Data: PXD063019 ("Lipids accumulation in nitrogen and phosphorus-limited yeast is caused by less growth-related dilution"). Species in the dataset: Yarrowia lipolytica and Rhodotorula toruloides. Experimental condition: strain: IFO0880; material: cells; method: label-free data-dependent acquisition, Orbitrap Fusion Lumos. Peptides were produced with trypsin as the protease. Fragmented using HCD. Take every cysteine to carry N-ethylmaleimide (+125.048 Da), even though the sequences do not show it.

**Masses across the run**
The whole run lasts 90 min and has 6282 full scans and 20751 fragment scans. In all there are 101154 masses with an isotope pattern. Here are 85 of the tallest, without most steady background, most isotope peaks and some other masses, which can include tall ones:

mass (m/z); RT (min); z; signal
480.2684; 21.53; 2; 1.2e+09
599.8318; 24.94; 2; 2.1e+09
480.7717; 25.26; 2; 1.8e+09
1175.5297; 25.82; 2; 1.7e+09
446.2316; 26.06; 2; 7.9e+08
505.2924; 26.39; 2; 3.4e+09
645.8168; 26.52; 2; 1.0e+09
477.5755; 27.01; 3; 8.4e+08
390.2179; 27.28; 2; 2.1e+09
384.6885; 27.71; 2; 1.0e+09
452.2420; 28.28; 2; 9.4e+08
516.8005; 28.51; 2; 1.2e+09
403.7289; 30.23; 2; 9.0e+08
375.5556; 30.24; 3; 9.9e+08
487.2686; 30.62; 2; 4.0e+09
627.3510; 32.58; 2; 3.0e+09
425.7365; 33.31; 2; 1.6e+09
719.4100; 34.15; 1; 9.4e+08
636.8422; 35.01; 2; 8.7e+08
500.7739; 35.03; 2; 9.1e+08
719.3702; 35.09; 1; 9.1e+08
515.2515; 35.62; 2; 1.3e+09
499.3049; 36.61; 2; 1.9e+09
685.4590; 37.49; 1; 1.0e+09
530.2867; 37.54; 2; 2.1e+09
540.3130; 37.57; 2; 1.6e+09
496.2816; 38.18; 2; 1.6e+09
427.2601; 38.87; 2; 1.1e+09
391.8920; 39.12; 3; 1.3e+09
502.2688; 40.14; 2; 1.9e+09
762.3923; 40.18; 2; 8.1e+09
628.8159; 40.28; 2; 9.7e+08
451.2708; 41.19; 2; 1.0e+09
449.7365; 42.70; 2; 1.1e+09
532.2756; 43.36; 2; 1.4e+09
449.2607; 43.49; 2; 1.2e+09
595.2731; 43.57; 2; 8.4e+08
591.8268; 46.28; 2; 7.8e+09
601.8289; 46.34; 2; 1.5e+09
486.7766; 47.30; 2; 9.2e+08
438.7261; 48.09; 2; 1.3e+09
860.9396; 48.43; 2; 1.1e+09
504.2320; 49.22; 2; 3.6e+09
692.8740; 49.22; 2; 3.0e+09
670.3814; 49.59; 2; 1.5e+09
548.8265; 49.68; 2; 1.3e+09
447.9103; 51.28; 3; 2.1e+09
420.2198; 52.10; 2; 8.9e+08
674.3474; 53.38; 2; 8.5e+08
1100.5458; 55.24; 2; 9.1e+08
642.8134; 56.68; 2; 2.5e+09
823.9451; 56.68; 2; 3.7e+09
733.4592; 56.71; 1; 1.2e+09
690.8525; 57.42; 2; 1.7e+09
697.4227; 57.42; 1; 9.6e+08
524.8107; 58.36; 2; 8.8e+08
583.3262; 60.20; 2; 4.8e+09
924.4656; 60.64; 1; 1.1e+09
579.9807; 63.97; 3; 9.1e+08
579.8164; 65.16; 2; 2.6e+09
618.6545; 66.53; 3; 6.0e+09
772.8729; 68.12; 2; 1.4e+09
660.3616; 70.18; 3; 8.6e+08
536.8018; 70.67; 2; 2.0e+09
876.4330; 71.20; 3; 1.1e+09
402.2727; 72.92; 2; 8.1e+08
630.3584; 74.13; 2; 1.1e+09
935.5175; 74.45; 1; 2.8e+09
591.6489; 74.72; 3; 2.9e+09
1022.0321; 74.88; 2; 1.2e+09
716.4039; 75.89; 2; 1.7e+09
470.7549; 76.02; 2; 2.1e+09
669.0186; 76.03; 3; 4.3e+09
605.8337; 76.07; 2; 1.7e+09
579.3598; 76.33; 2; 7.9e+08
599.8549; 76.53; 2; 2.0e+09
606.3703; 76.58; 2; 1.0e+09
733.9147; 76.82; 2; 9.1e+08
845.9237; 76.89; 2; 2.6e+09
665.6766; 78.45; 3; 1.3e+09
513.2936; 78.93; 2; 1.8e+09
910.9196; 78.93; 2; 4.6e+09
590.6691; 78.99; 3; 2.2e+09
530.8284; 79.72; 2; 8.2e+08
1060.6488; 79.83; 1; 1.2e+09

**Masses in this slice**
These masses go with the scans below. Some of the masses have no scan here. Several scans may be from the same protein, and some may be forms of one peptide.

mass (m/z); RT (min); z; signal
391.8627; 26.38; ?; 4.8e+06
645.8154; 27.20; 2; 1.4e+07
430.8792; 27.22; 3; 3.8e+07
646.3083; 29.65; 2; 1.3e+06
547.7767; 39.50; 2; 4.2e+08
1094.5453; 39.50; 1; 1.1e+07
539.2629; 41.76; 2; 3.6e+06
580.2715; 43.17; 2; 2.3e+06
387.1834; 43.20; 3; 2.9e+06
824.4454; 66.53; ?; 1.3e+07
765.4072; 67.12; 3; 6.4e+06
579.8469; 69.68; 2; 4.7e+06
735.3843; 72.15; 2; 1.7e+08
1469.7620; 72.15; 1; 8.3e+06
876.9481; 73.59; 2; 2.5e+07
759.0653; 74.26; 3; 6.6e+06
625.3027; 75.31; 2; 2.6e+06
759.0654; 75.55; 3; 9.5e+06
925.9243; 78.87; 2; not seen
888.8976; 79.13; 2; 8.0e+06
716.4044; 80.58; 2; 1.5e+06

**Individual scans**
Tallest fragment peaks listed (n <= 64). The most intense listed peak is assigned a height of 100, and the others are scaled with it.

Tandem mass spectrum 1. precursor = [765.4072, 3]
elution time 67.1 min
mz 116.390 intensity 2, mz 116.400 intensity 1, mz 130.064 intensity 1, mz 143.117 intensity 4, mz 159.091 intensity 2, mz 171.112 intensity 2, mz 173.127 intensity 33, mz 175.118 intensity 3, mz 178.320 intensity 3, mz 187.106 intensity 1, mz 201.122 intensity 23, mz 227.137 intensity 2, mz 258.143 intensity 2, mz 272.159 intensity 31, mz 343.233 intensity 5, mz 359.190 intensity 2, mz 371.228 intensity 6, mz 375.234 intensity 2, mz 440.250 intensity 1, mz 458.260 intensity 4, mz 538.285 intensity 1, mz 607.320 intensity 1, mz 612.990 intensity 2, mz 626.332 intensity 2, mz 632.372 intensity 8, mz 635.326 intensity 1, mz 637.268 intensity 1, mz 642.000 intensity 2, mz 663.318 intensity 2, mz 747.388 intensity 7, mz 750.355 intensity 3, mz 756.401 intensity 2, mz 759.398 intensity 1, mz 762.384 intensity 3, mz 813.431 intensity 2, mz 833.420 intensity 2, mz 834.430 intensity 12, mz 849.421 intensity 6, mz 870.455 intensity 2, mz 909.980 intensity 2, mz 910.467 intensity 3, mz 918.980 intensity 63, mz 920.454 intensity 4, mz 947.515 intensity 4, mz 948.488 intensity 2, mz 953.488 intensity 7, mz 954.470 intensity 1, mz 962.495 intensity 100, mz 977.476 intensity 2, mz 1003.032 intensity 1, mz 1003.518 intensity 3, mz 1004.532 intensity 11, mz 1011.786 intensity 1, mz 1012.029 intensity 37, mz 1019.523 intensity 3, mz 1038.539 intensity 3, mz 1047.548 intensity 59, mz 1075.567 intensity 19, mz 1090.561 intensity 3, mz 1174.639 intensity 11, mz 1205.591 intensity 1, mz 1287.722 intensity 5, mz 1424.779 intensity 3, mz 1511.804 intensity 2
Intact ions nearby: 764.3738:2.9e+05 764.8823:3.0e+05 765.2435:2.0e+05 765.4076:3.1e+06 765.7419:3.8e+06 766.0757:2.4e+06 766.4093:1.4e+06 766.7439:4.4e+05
Ranked matches:
1) SLAVSPNNSHLVAGLSDGSLSIR, very high
From: BY PROTMAP: gi|472581380|gb|EMS19119.1| U3 small nucleolar RNA-associated protein 15 [Rhodosporidium toruloides NP11] gi|647395432|emb|CDR36842.1| RHTO0S02e07536g1_1 [Rhodosporidium toruloides] (FGENESH: predicted gene_8.258, A0A0K3CIS0)
Matched peaks:
mz,ion
143.117,AV-CO internal
171.112,AV internal
173.127,a2+
175.118,y1+
187.106,VS internal
201.122,b2+
258.143,AVS internal
272.159,b3+
343.233,a4+
371.228,b4+
375.234,y3+
440.250,b5-H2O+
458.260,b5+
538.285,y11++
632.372,y6+
663.318,PNNSHL internal
747.388,y7+
756.401,y15++
759.398,p-H2O+++
813.431,y16++
834.430,y8+
870.455,y17++
909.980,y18-H2O++
910.467,y18-NH3++
918.980,y18++
947.515,y9+
953.488,y19-H2O++
962.495,y19++
1003.032,y20-H2O++
1003.518,y20-NH3++
1004.532,y10+
1012.029,y20++
1038.539,y21-H2O++
1047.548,y21++
1075.567,y11+
1174.639,y12+
1287.722,y13+
1424.779,y14+
1511.804,y15+

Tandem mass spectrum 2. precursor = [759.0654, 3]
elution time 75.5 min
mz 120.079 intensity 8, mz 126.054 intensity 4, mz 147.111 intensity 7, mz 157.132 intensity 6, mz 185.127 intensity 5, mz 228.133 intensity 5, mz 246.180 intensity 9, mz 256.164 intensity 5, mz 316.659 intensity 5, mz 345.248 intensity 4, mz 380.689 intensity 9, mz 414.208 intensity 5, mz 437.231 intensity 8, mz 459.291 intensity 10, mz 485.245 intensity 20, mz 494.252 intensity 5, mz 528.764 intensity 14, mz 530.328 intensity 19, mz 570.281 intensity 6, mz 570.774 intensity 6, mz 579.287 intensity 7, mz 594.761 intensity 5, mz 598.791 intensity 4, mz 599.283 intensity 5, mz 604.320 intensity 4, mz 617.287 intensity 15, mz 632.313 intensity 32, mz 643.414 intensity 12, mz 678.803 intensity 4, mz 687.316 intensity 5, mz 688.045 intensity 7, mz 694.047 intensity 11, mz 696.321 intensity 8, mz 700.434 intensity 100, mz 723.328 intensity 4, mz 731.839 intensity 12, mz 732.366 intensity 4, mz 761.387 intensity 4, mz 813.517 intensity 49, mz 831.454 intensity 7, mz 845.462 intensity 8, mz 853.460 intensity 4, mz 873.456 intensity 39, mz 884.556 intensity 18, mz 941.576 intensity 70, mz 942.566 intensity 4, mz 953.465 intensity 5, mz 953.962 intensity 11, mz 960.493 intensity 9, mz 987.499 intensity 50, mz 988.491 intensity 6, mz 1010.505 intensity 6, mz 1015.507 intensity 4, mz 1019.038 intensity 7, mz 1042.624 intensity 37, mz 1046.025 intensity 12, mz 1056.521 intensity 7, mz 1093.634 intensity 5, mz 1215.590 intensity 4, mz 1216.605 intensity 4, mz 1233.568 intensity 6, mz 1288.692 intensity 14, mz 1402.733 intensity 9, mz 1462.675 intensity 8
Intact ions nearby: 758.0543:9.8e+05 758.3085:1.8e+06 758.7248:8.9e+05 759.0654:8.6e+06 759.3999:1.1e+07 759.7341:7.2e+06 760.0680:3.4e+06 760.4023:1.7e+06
Ranked matches:
1) ALALYERDPDAVEATEELLR with an M+1 precursor, moderate
From: BY PROTMAP: gi|472584306|gb|EMS21900.1| diamine N-acetyltransferase [Rhodosporidium toruloides NP11] gi|647395360|emb|CDR36702.1| RHTO0S02e05798g1_1 [Rhodosporidium toruloides] (FGENESH: predicted gene_8.308, A0A0K3CIX0), if the peptide is right
Matched peaks:
mz,ion
157.132,a2+
185.127,b2+
256.164,b3+
530.328,y4+
831.454,y7+
953.465,y16++
953.962,y16++ M+1
960.493,y8+
1215.590,b11+

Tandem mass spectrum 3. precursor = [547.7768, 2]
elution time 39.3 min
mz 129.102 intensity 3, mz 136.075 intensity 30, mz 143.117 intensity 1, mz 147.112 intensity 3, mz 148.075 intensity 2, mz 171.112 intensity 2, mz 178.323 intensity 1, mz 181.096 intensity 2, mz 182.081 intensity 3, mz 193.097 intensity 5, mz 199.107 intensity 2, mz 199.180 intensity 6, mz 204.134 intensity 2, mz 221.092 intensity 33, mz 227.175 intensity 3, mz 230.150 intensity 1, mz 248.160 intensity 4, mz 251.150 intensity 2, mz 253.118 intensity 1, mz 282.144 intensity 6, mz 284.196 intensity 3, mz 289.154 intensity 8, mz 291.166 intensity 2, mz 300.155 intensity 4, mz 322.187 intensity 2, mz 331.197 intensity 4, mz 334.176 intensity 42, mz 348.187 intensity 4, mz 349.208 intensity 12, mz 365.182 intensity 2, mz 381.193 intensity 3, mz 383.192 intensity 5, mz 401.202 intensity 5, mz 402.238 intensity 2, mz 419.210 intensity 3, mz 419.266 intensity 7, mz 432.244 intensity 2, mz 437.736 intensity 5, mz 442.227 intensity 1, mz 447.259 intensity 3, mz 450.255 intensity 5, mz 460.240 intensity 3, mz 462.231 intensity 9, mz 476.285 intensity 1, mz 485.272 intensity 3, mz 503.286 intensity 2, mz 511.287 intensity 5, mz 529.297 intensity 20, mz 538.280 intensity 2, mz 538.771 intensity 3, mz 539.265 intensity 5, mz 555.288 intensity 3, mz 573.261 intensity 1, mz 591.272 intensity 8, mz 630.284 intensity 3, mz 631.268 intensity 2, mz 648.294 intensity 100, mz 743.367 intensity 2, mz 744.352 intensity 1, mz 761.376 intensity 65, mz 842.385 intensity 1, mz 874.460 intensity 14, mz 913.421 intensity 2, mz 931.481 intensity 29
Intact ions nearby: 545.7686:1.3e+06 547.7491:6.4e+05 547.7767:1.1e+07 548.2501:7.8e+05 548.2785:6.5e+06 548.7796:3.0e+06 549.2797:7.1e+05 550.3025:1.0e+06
Ranked matches:
1) YGLLGENGSGK, very high
From: RHTO0S02e05600g1_1 (RHTO0S_02e05600g, A0A061AHT5)
Matched peaks:
mz,ion
129.102,y1-H2O+
136.075,immonium Y
143.117,GL-CO internal
147.112,y1+
171.112,GL internal
193.097,a2+
199.180,LL-CO internal
204.134,y2+
221.092,b2+
227.175,LL internal
282.144,LGE-H2O internal
284.196,GLL internal
291.166,y3+
300.155,LGE internal
334.176,b3+
348.187,y4+
381.193,y8++
419.266,a4+
437.736,y9++
447.259,b4+
462.231,y5+
538.771,p-H2O++
539.265,p-NH3++
573.261,y6-H2O+
591.272,y6+
630.284,y7-H2O+
631.268,y7-NH3+
648.294,y7+
743.367,y8-H2O+
744.352,y8-NH3+
761.376,y8+
874.460,y9+
931.481,y10+

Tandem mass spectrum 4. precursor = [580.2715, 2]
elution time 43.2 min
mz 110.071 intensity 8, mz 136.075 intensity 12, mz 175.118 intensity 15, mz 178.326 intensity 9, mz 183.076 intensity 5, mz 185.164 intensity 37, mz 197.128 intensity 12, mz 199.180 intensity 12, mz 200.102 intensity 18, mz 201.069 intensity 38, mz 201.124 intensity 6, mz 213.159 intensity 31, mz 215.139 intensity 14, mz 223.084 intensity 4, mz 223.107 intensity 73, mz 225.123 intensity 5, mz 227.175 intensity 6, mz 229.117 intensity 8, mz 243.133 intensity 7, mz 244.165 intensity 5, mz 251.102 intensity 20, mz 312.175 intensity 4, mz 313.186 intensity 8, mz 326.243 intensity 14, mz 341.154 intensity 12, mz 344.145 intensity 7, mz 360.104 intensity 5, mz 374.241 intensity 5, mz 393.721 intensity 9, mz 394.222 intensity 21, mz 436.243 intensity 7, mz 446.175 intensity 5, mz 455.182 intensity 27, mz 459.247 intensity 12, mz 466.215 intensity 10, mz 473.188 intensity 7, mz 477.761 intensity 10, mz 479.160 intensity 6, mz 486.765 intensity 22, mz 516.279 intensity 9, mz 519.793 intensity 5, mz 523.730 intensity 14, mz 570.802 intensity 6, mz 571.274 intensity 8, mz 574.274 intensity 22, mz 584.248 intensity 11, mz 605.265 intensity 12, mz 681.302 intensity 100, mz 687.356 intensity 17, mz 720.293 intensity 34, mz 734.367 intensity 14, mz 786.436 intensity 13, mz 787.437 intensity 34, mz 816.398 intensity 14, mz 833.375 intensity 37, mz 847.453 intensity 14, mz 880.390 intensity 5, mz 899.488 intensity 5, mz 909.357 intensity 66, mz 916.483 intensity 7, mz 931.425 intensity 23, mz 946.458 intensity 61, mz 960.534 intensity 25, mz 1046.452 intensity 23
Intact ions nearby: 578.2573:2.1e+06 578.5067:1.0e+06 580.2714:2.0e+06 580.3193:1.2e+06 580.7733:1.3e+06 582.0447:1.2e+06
Ranked matches:
1) LDDELDFHR, very high
From: BY PROTMAP: gi|472581380|gb|EMS19119.1| U3 small nucleolar RNA-associated protein 15 [Rhodosporidium toruloides NP11] gi|647395432|emb|CDR36842.1| RHTO0S02e07536g1_1 [Rhodosporidium toruloides] (FGENESH: predicted gene_8.258, A0A0K3CIS0)
Matched peaks:
mz,ion
110.071,immonium H
175.118,y1+
201.124,a2+
229.117,b2+
312.175,y2+
344.145,b3+
360.104,DDE internal
459.247,y3+
466.215,y7++
473.188,b4+
523.730,y8++
574.274,y4+
687.356,y5+
816.398,y6+
931.425,y7+
1046.452,y8+

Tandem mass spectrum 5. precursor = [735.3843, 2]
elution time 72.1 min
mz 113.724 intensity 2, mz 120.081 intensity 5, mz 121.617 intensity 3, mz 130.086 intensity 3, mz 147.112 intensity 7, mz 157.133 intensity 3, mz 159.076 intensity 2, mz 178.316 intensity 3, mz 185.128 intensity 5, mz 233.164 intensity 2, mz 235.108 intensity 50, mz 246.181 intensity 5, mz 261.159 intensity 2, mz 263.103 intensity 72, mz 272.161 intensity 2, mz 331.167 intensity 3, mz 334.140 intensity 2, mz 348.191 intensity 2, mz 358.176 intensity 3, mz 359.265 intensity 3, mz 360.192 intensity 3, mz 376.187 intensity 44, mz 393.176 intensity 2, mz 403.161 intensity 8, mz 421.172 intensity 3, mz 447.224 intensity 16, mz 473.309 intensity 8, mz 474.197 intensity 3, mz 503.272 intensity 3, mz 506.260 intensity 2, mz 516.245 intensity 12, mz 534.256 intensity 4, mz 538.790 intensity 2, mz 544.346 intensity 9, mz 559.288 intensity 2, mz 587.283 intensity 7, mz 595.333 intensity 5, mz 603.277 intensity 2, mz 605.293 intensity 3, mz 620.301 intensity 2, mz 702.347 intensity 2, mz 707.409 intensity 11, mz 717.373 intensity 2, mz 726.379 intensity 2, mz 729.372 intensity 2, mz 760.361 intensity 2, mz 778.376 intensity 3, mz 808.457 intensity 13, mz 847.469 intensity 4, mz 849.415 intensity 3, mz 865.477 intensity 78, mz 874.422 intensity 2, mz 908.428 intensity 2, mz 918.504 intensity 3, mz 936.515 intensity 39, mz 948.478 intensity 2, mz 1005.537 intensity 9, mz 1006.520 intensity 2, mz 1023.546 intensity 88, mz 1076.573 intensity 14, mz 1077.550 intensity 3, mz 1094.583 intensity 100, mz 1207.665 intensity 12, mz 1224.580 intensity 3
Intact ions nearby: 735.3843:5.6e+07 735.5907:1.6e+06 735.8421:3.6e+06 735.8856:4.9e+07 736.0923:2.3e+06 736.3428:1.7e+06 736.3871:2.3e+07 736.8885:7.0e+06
Ranked matches:
1) DFIASAGTYANLVK, very high
From: RHTO0S02e05600g1_1 (RHTO0S_02e05600g, A0A061AHT5)
Matched peaks:
mz,ion
120.081,immonium F
130.086,y1-NH3+
147.112,y1+
157.133,IA-CO internal
159.076,AS internal
185.128,IA internal
233.164,FI-CO internal
235.108,a2+
246.181,y2+
261.159,FI internal
263.103,b2+
272.161,IAS internal
348.191,a3+
358.176,b3-H2O+
359.265,y3+
376.187,b3+
393.176,AGTY internal
447.224,b4+
473.309,y4+
503.272,y10-H2O++
506.260,a5+
516.245,b5-H2O+
534.256,b5+
538.790,y11-H2O++
544.346,y5+
587.283,b6-H2O+
595.333,y12-H2O++
605.293,b6+
707.409,y6+
726.379,p-H2O++
808.457,y7+
847.469,y8-H2O+
865.477,y8+
918.504,y9-H2O+
936.515,y9+
1005.537,y10-H2O+
1006.520,y10-NH3+
1023.546,y10+
1076.573,y11-H2O+
1077.550,y11-NH3+
1094.583,y11+
1207.665,y12+
1224.580,b12+

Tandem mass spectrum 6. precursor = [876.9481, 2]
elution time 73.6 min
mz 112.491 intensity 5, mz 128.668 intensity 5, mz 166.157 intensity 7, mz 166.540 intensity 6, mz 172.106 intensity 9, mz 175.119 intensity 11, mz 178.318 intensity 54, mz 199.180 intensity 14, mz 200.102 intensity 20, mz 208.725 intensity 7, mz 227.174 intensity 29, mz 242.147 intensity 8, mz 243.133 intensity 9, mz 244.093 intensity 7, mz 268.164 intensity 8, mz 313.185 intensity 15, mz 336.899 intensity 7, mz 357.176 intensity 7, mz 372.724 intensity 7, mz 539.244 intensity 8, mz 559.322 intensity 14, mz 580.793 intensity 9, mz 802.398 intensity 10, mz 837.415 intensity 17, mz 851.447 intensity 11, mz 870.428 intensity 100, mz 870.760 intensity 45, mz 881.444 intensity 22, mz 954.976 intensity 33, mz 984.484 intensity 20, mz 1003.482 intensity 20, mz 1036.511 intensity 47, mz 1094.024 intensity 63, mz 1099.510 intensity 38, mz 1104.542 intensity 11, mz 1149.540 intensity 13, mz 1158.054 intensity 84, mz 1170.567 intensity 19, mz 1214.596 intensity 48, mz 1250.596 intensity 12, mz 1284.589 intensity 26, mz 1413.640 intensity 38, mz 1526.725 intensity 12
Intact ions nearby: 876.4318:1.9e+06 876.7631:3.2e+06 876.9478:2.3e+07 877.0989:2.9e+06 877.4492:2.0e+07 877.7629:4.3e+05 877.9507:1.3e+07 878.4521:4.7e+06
Ranked matches:
1) LLIENADFSLNYGQR, very high
From: RHTO0S02e05600g1_1 (RHTO0S_02e05600g, A0A061AHT5)
Matched peaks:
mz,ion
175.119,y1+
199.180,a2+
227.174,b2+
357.176,IEN internal
837.415,y7+
984.484,y8+
1099.510,y9+
1284.589,y11+
1413.640,y12+
1526.725,y13+

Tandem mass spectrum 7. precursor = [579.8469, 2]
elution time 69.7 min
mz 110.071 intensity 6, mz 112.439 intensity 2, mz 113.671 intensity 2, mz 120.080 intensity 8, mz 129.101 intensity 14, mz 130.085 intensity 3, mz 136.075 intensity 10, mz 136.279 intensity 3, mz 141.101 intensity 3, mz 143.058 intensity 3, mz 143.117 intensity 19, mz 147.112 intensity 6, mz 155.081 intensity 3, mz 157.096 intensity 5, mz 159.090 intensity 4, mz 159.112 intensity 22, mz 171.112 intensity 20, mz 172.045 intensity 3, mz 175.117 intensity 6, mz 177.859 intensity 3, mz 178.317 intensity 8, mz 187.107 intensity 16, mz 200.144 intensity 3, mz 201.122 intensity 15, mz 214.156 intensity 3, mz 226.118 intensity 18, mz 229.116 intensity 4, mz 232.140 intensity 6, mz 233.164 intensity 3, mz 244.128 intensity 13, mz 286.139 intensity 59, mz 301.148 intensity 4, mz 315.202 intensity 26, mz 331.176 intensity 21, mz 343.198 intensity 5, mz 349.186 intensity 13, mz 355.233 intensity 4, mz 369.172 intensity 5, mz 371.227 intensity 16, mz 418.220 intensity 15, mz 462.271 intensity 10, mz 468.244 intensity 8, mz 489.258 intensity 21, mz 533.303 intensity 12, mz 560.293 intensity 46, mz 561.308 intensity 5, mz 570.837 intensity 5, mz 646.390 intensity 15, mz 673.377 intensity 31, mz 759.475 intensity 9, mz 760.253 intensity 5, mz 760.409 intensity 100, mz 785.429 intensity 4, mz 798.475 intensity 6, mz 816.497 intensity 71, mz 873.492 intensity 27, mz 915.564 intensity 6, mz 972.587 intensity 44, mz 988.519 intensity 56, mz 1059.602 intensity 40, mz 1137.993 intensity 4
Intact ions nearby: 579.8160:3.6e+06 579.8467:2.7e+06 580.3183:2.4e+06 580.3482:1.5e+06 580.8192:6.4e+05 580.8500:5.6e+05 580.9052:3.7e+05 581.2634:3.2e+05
Ranked matches:
1) VSGVGLLALW(ox)K, high
From: 40S ribosomal protein s23 (Rt10032_c04g2143, A0A511KDV7)
Matched peaks:
mz,ion
129.101,y1-H2O+
130.085,y1-NH3+
147.112,y1+
159.090,immonium W
159.112,a2+
187.107,b2+
226.118,b3-H2O+
244.128,b3+
301.148,SGVG internal
315.202,a4+
331.176,y2-H2O+
343.198,b4+
349.186,y2+
355.233,GLLA internal
462.271,y3+
533.303,y4+
570.837,p-H2O++
646.390,y5+
759.475,y6+
816.497,y7+
915.564,y8+
972.587,y9+

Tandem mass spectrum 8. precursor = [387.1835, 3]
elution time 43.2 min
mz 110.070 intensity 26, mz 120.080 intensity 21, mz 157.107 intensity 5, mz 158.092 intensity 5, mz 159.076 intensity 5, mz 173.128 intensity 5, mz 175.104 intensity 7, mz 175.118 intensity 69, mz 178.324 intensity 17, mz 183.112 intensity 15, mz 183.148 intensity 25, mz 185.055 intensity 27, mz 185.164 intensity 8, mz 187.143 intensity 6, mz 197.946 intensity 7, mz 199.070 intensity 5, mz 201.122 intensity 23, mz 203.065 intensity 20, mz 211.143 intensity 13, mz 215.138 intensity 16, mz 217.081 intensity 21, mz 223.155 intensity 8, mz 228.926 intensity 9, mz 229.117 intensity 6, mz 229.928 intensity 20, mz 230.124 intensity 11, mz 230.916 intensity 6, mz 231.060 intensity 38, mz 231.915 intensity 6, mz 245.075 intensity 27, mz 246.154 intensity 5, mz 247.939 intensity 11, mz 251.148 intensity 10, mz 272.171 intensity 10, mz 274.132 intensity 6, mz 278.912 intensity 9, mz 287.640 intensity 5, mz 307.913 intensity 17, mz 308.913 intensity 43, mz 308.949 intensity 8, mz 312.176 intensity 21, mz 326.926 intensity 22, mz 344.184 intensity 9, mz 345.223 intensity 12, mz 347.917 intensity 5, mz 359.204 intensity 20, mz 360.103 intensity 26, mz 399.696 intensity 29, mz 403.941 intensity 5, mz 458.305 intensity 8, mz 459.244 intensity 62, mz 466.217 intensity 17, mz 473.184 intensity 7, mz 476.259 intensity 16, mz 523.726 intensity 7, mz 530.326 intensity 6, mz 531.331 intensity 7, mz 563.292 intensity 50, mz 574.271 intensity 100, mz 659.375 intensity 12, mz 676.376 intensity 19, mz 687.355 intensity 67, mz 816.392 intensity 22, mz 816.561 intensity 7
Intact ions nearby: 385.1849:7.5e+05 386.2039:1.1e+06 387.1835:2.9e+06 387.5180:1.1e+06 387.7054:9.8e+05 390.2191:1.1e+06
The same neutral mass as scan 4, at another charge and at about the same time. The peaks in common include that scan's y1+, y2+, y3+, y4+, y5+, y6+, y7++ and y8++.
Ranked matches:
1) LDDELDFHR, very high
From: BY PROTMAP: gi|472581380|gb|EMS19119.1| U3 small nucleolar RNA-associated protein 15 [Rhodosporidium toruloides NP11] gi|647395432|emb|CDR36842.1| RHTO0S02e07536g1_1 [Rhodosporidium toruloides] (FGENESH: predicted gene_8.258, A0A0K3CIS0)
Matched peaks:
mz,ion
110.070,immonium H
120.080,immonium F
157.107,y1-H2O+
158.092,y1-NH3+
175.118,y1+
201.122,a2+
203.065,DD-CO internal
217.081,DE-CO internal
229.117,b2+
230.124,y3++
231.060,DD internal
245.075,DE internal
287.640,y4++
312.176,y2+
344.184,y5++
360.103,DDE internal
399.696,y6-H2O++
459.244,y3+
466.217,y7++
473.184,b4+
523.726,y8++
574.271,y4+
687.355,y5+
816.392,y6+

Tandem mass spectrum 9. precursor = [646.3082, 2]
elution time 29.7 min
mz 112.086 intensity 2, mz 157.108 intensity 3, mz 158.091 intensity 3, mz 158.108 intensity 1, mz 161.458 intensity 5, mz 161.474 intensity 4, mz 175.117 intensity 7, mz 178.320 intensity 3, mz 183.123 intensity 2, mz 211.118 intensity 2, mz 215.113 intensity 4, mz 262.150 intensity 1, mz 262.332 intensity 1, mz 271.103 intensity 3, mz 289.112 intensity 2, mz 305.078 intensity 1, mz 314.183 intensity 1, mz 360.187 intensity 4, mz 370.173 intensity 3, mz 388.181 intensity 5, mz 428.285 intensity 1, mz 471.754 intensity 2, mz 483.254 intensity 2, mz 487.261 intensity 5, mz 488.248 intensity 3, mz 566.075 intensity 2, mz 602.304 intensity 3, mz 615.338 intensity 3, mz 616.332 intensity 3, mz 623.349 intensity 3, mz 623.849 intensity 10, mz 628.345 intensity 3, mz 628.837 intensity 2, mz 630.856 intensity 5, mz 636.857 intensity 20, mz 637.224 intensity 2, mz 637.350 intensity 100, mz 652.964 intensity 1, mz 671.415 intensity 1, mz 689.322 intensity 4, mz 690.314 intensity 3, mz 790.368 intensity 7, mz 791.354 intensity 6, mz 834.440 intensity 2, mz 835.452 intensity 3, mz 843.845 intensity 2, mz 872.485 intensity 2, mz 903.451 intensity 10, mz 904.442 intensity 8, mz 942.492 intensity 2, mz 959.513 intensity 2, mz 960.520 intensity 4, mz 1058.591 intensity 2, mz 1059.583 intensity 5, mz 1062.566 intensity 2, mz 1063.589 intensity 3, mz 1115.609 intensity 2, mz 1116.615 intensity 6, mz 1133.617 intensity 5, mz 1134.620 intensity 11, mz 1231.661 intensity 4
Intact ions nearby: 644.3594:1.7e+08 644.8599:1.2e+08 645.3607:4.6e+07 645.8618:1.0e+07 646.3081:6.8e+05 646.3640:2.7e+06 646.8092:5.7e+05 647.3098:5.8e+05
Ranked matches:
1) SGSGVLTSDPQ(deam)SR, moderate
2) SGSGVLTSDPQSR with an M+1 precursor, very low
From: RHTO0S02e05600g1_1 (RHTO0S_02e05600g, A0A061AHT5), if the peptide is right
Matched peaks, assuming the first:
mz,ion
112.086,immonium R-NH3
157.108,y1-H2O+
158.091,y1-NH3+
175.117,y1+
262.150,y2+
271.103,b4-H2O+
289.112,b4+
360.187,a5+
370.173,b5-H2O+
388.181,b5+
483.254,b6-H2O+
488.248,y4+
602.304,b7+
690.314,y6+
791.354,y7+
904.442,y8+

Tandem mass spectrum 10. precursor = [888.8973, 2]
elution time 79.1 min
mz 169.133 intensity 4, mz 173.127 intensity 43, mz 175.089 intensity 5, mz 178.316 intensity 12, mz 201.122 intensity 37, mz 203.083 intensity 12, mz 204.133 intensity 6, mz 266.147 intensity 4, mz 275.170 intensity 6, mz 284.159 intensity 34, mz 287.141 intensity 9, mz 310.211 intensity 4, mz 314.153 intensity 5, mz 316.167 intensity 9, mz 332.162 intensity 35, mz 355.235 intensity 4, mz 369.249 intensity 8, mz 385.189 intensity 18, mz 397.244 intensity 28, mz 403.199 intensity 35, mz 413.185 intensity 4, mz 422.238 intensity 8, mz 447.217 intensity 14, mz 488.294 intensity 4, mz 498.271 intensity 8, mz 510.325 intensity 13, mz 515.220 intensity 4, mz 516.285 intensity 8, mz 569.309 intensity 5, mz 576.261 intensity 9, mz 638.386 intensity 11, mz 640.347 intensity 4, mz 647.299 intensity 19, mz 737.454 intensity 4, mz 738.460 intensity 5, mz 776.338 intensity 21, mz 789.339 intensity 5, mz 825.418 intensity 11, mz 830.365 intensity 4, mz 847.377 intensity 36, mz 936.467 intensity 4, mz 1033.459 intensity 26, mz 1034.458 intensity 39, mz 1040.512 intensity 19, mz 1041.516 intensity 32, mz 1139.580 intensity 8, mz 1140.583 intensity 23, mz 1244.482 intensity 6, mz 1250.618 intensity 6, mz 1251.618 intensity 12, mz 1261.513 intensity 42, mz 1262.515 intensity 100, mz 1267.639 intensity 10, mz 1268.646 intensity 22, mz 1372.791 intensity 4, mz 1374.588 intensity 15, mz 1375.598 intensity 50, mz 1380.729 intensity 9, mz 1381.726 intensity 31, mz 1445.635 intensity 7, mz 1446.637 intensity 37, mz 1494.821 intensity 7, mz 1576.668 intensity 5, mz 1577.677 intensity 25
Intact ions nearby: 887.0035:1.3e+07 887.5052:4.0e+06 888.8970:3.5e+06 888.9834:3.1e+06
Ranked matches:
1) SIMALCWAEAENGEK, very high
From: BY PROTMAP: gi|472581380|gb|EMS19119.1| U3 small nucleolar RNA-associated protein 15 [Rhodosporidium toruloides NP11] gi|647395432|emb|CDR36842.1| RHTO0S02e07536g1_1 [Rhodosporidium toruloides] (FGENESH: predicted gene_8.258, A0A0K3CIS0)
Matched peaks:
mz,ion
173.127,a2+
201.122,b2+
314.153,b3-H2O+
316.167,IMA internal
332.162,b3+
385.189,b4-H2O+
403.199,b4+
413.185,ALC internal
447.217,y4+
498.271,b5-H2O+
516.285,b5+
576.261,y5+
647.299,y6+
776.338,y7+
847.377,y8+
1033.459,y9+
1244.482,y10-NH3+
1261.513,y10+
1374.588,y11+
1445.635,y12+
1576.668,y13+
Probably co-isolated: SPVIIQVSQGGAAFFAGK [z=2] - y2+ 204.133, y3+ 275.170, b3+ 284.159, b4+ 397.244, y4+ 422.238, b5+ 510.325, y5+ 569.309, b6+ 638.386, y6+ 640.347, b7+ 737.454, y9+ 825.418, y11+ 1040.512, y12+ 1139.580, y13+ 1267.639, y14+ 1380.729

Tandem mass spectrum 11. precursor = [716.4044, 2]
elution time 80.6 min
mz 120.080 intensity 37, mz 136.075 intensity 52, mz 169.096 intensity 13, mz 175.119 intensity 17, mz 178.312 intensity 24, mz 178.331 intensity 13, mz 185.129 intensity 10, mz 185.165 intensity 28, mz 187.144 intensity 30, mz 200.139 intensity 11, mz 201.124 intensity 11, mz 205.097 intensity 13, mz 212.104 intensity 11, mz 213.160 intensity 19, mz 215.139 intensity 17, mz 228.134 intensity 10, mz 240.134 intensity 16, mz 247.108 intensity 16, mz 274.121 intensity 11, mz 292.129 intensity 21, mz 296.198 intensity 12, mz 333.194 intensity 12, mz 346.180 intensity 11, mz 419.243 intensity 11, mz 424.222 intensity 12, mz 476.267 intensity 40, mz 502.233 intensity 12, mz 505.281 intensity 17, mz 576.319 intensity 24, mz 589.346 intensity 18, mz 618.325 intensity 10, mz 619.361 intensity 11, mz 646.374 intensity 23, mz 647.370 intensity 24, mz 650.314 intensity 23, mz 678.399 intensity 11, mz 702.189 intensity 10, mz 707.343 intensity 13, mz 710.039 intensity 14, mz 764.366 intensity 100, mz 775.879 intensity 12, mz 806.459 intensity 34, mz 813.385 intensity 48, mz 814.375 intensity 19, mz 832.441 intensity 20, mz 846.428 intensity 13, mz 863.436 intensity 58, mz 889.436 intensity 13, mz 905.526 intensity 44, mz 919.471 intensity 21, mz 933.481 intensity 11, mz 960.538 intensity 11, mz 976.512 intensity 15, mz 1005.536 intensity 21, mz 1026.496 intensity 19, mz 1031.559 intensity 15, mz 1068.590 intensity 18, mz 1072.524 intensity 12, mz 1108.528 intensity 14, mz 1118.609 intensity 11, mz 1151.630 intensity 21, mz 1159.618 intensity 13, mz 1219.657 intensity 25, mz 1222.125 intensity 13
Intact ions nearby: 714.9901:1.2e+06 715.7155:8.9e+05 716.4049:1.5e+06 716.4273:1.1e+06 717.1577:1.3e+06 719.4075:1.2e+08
Ranked matches: no confident match

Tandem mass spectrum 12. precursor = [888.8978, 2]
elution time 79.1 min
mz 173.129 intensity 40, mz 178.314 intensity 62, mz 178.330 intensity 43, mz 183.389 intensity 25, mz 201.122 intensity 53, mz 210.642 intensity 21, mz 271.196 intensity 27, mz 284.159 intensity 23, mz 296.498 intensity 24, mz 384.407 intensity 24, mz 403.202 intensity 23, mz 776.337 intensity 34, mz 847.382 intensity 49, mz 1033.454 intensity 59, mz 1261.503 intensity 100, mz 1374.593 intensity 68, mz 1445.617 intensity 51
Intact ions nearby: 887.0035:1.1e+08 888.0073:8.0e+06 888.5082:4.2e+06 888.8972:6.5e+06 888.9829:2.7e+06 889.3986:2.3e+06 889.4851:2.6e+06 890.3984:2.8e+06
Same precursor as scan 10 and at about the same time. The peaks in common include scan 10's b2+, b4+, y7+, y8+, y9+, y10+, y11+ and y12+.
Ranked matches:
1) SIMALCWAEAENGEK, very high
From: BY PROTMAP: gi|472581380|gb|EMS19119.1| U3 small nucleolar RNA-associated protein 15 [Rhodosporidium toruloides NP11] gi|647395432|emb|CDR36842.1| RHTO0S02e07536g1_1 [Rhodosporidium toruloides] (FGENESH: predicted gene_8.258, A0A0K3CIS0)
Matched peaks:
mz,ion
173.129,a2+
201.122,b2+
403.202,b4+
776.337,y7+
847.382,y8+
1033.454,y9+
1261.503,y10+
1374.593,y11+
1445.617,y12+

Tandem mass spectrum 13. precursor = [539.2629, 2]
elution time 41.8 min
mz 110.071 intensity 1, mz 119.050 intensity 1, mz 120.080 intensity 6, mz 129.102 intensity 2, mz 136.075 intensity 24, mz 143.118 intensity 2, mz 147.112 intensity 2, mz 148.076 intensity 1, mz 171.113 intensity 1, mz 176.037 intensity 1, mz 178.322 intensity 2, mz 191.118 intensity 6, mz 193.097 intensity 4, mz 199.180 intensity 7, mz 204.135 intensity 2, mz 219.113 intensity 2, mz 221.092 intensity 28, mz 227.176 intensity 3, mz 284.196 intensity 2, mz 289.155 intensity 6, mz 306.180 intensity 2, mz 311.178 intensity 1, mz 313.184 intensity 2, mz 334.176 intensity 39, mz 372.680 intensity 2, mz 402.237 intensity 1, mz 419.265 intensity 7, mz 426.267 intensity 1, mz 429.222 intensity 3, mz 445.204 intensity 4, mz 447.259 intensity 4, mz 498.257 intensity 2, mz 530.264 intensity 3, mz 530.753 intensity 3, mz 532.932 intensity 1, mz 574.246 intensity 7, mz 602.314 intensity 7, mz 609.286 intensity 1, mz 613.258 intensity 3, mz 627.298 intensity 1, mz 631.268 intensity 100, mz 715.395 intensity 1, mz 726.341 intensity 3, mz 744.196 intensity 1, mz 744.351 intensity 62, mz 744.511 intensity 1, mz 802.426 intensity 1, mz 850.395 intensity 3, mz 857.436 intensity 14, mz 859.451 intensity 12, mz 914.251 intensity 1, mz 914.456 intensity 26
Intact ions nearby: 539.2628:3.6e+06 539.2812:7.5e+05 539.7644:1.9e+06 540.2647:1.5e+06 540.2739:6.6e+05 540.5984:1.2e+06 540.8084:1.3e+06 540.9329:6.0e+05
Relative to scan 3, the neutral mass is about 17.03 Da lighter. The peaks in common include that scan's b2+, b3+, b4+, y1+ and y2+. Shifted by that mass, divided by the ion's charge: scan 3's y5+ to 445.204, y6+ to 574.246, y7+ to 631.268, y8+ to 744.351, y8++ to 372.680.
Ranked matches:
1) YGLLGEN(-nh3)GSGK, moderate
From: RHTO0S02e05600g1_1 (RHTO0S_02e05600g, A0A061AHT5), if the peptide is right
Matched peaks:
mz,ion
129.102,y1-H2O+
136.075,immonium Y
143.118,GL-CO internal
147.112,y1+
171.113,GL internal
193.097,a2+
199.180,LL-CO internal
204.135,y2+
221.092,b2+
227.176,LL internal
284.196,GLL internal
306.180,a3+
334.176,b3+
372.680,y8++
419.265,a4+
429.222,y9++
445.204,y5+
447.259,b4+
530.264,p-H2O++
530.753,p-NH3++
574.246,y6+
613.258,y7-H2O+
631.268,y7+
726.341,y8-H2O+
744.351,y8+
857.436,y9+
914.456,y10+

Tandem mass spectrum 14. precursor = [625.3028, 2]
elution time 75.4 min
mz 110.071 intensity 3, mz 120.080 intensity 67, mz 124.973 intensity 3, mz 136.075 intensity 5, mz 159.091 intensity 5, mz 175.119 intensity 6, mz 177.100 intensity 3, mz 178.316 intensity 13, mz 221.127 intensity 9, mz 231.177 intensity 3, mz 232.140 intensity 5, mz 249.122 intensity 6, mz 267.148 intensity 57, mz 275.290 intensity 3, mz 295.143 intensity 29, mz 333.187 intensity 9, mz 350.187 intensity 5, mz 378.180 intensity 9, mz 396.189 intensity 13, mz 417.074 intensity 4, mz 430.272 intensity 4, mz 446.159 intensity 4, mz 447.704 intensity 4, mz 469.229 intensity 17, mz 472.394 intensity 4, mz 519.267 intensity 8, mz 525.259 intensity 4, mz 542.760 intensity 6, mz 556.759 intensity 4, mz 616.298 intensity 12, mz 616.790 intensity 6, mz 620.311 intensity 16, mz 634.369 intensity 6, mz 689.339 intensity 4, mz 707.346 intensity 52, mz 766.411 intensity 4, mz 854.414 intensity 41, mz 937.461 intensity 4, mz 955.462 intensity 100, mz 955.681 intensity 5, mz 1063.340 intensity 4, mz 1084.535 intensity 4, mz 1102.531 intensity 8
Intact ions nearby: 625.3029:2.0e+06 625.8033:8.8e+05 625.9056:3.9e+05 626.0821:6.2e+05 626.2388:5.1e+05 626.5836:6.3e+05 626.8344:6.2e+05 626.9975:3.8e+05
Ranked matches:
1) FFTFSTWTGR, very high
From: BY PROTMAP: gi|472584306|gb|EMS21900.1| diamine N-acetyltransferase [Rhodosporidium toruloides NP11] gi|647395360|emb|CDR36702.1| RHTO0S02e05798g1_1 [Rhodosporidium toruloides] (FGENESH: predicted gene_8.308, A0A0K3CIX0)
Matched peaks:
mz,ion
120.080,immonium F
159.091,immonium W
175.119,y1+
221.127,FT-CO internal
232.140,y2+
249.122,FT internal
267.148,a2+
295.143,b2+
333.187,y3+
378.180,b3-H2O+
396.189,b3+
469.229,y8-H2O++
519.267,y4+
542.760,y9-H2O++
616.298,p-H2O++
616.790,p-NH3++
620.311,y5+
689.339,y6-H2O+
707.346,y6+
854.414,y7+
955.462,y8+
1102.531,y9+

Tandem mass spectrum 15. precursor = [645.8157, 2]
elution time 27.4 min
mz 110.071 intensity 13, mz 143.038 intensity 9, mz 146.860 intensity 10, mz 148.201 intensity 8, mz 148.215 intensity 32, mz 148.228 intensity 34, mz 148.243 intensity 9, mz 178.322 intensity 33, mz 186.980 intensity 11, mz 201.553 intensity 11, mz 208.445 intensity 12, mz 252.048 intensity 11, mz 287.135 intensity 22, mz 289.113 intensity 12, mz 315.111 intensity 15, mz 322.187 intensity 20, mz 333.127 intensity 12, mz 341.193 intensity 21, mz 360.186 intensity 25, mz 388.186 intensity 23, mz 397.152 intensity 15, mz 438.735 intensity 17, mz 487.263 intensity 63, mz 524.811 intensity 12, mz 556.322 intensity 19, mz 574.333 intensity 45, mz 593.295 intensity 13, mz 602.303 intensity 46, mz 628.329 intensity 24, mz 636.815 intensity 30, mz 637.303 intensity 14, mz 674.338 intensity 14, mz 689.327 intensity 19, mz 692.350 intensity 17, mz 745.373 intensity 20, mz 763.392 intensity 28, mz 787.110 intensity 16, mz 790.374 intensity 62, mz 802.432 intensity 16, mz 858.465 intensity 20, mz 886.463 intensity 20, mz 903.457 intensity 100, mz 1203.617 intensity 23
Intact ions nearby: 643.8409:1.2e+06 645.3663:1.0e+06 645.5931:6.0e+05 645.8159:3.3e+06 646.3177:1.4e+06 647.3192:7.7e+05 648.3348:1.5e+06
Ranked matches:
1) SGSGVLTSDPQSR, very high
From: RHTO0S02e05600g1_1 (RHTO0S_02e05600g, A0A061AHT5)
Matched peaks:
mz,ion
289.113,b4+
388.186,b5+
487.263,y4+
593.295,y12-H2O++
602.303,y5+
636.815,p-H2O++
637.303,p-NH3++
689.327,y6+
790.374,y7+
903.457,y8+
1203.617,y12+

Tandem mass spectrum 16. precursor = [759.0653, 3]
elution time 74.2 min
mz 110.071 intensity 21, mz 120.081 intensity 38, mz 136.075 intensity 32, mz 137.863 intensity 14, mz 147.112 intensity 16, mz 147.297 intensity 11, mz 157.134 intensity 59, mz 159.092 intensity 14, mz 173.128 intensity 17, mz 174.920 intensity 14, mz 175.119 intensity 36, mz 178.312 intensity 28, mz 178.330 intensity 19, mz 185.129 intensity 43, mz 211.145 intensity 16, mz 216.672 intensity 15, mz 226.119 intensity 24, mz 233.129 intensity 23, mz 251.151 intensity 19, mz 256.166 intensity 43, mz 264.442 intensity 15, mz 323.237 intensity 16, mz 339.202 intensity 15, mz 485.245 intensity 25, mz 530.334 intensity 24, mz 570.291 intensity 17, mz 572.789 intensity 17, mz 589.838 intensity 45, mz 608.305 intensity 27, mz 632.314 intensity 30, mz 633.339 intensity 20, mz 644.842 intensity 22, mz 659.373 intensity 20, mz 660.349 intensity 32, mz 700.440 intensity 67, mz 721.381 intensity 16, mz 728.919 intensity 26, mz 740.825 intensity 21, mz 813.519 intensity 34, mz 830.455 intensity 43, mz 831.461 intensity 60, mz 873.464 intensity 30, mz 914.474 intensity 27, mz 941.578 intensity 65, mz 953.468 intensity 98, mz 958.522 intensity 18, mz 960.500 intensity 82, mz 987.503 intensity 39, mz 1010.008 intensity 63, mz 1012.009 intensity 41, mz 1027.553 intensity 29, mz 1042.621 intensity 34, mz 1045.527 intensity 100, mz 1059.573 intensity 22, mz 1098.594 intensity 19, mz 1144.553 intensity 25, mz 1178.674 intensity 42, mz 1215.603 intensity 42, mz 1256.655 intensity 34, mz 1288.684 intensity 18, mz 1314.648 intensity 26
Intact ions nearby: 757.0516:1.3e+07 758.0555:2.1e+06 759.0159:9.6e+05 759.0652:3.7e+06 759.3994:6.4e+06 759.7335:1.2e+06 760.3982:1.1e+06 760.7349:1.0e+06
Ranked matches:
1) ALALYERDPDAVEATEELLR with an M+1 precursor, high
From: BY PROTMAP: gi|472584306|gb|EMS21900.1| diamine N-acetyltransferase [Rhodosporidium toruloides NP11] gi|647395360|emb|CDR36702.1| RHTO0S02e05798g1_1 [Rhodosporidium toruloides] (FGENESH: predicted gene_8.308, A0A0K3CIX0)
Matched peaks:
mz,ion
136.075,immonium Y
157.134,a2+
175.119,y1+
185.129,b2+
256.166,b3+
530.334,y4+
572.789,b10++
608.305,b11++
659.373,y5+
831.461,y7+
914.474,b8-H2O+
953.468,y16++
960.500,y8+
1010.008,y17++
1045.527,y18++
1059.573,y9+
1144.553,b10+
1215.603,b11+

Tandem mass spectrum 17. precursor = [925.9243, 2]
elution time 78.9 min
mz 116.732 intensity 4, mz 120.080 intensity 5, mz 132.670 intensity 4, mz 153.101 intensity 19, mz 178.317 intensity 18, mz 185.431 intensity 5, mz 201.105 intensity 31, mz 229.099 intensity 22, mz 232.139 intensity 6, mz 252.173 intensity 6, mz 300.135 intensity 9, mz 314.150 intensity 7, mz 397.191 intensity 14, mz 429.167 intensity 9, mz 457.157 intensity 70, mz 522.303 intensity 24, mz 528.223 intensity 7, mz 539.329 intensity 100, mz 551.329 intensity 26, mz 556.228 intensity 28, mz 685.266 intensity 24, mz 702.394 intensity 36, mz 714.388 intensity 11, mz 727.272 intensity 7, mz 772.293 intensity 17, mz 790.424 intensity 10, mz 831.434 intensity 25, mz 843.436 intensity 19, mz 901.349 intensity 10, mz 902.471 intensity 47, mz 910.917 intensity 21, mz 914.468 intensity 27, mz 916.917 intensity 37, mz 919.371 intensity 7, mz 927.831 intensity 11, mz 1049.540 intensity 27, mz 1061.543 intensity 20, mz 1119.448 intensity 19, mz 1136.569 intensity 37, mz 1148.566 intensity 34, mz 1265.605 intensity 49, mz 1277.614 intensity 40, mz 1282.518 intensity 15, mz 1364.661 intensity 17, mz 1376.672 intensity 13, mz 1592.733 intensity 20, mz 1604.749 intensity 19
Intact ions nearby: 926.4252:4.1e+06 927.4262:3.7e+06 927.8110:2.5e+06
Ranked matches:
1) PM(ox)CVEAFTEYPPLGR, moderate
From: Elongation factor 1-alpha (TEF, O59949, Yarrowia lipolytica), if the peptide is right
Matched peaks:
mz,ion
120.080,immonium F
232.139,y2+
522.303,y5-NH3+
539.329,y5+
702.394,y6+
772.293,b6+
831.434,y7+
901.349,b7-H2O+
914.468,y8-H2O+
916.917,p-H2O++
919.371,b7+
1061.543,y9-H2O+

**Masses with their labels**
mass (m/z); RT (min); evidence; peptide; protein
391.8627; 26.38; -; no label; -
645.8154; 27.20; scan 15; SGSGVLTSDPQSR; RHTO0S02e05600g1_1 (A0A061AHT5)
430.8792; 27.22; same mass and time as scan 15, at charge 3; SGSGVLTSDPQSR; RHTO0S02e05600g1_1 (A0A061AHT5)
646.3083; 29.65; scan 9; SGSGVLTSDPQ(deam)SR (uncertain); RHTO0S02e05600g1_1 (A0A061AHT5), if the peptide is right
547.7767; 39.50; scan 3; YGLLGENGSGK; RHTO0S02e05600g1_1 (A0A061AHT5)
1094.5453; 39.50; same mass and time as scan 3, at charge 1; YGLLGENGSGK; RHTO0S02e05600g1_1 (A0A061AHT5)
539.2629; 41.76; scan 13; YGLLGEN(-nh3)GSGK (uncertain); RHTO0S02e05600g1_1 (A0A061AHT5), if the peptide is right
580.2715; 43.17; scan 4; LDDELDFHR; BY PROTMAP: gi|472581380|gb|EMS19119.1| U3 small nucleolar RNA-associated protein 15 [Rhodosporidium toruloides NP11] gi|647395432|emb|CDR36842.1| RHTO0S02e07536g1_1 [Rhodosporidium toruloides] (A0A0K3CIS0)
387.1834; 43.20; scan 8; LDDELDFHR; BY PROTMAP: gi|472581380|gb|EMS19119.1| U3 small nucleolar RNA-associated protein 15 [Rhodosporidium toruloides NP11] gi|647395432|emb|CDR36842.1| RHTO0S02e07536g1_1 [Rhodosporidium toruloides] (A0A0K3CIS0)
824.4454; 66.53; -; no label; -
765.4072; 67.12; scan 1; SLAVSPNNSHLVAGLSDGSLSIR; BY PROTMAP: gi|472581380|gb|EMS19119.1| U3 small nucleolar RNA-associated protein 15 [Rhodosporidium toruloides NP11] gi|647395432|emb|CDR36842.1| RHTO0S02e07536g1_1 [Rhodosporidium toruloides] (A0A0K3CIS0)
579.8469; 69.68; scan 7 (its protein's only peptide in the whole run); VSGVGLLALW(ox)K; 40S ribosomal protein s23 (A0A511KDV7) (rests on one peptide)
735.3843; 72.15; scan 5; DFIASAGTYANLVK; RHTO0S02e05600g1_1 (A0A061AHT5)
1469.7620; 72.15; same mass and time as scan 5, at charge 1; DFIASAGTYANLVK; RHTO0S02e05600g1_1 (A0A061AHT5)
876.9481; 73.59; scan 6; LLIENADFSLNYGQR; RHTO0S02e05600g1_1 (A0A061AHT5)
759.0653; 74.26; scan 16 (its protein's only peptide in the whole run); ALALYERDPDAVEATEELLR with an M+1 precursor; BY PROTMAP: gi|472584306|gb|EMS21900.1| diamine N-acetyltransferase [Rhodosporidium toruloides NP11] gi|647395360|emb|CDR36702.1| RHTO0S02e05798g1_1 [Rhodosporidium toruloides] (A0A0K3CIX0) (rests on one peptide)
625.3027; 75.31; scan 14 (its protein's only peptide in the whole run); FFTFSTWTGR; BY PROTMAP: gi|472584306|gb|EMS21900.1| diamine N-acetyltransferase [Rhodosporidium toruloides NP11] gi|647395360|emb|CDR36702.1| RHTO0S02e05798g1_1 [Rhodosporidium toruloides] (A0A0K3CIX0) (rests on one peptide)
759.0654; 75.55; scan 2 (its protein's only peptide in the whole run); ALALYERDPDAVEATEELLR with an M+1 precursor (uncertain); BY PROTMAP: gi|472584306|gb|EMS21900.1| diamine N-acetyltransferase [Rhodosporidium toruloides NP11] gi|647395360|emb|CDR36702.1| RHTO0S02e05798g1_1 [Rhodosporidium toruloides] (A0A0K3CIX0), if the peptide is right (rests on one peptide)
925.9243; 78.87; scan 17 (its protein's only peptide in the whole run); PM(ox)CVEAFTEYPPLGR (uncertain); TEF, if the peptide is right (rests on one peptide)
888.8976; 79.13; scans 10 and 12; SIMALCWAEAENGEK; BY PROTMAP: gi|472581380|gb|EMS19119.1| U3 small nucleolar RNA-associated protein 15 [Rhodosporidium toruloides NP11] gi|647395432|emb|CDR36842.1| RHTO0S02e07536g1_1 [Rhodosporidium toruloides] (A0A0K3CIS0)
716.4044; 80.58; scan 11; no label; -

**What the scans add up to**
- Scans 1, 4, 8, 10 and 12: 3 peptides of BY PROTMAP: gi|472581380|gb|EMS19119.1| U3 small nucleolar RNA-associated protein 15 [Rhodosporidium toruloides NP11] gi|647395432|emb|CDR36842.1| RHTO0S02e07536g1_1 [Rhodosporidium toruloides] (FGENESH: predicted gene_8.258, A0A0K3CIS0). These scans cover residues 289-303, 337-359 and 526-534 of its 555 residues.
- Scans 3, 5, 6 and 15: 4 peptides of RHTO0S02e05600g1_1 (RHTO0S_02e05600g, A0A061AHT5). These scans cover residues 66-78, 93-118 and 337-350 of its 629 residues. Scans 9 and 13 may belong here too.
- Scans 14 and 16: 2 peptides of BY PROTMAP: gi|472584306|gb|EMS21900.1| diamine N-acetyltransferase [Rhodosporidium toruloides NP11] gi|647395360|emb|CDR36702.1| RHTO0S02e05798g1_1 [Rhodosporidium toruloides] (FGENESH: predicted gene_8.308, A0A0K3CIX0). These scans cover residues 31-50 and 88-97 of its 177 residues. Scan 2 may belong here too.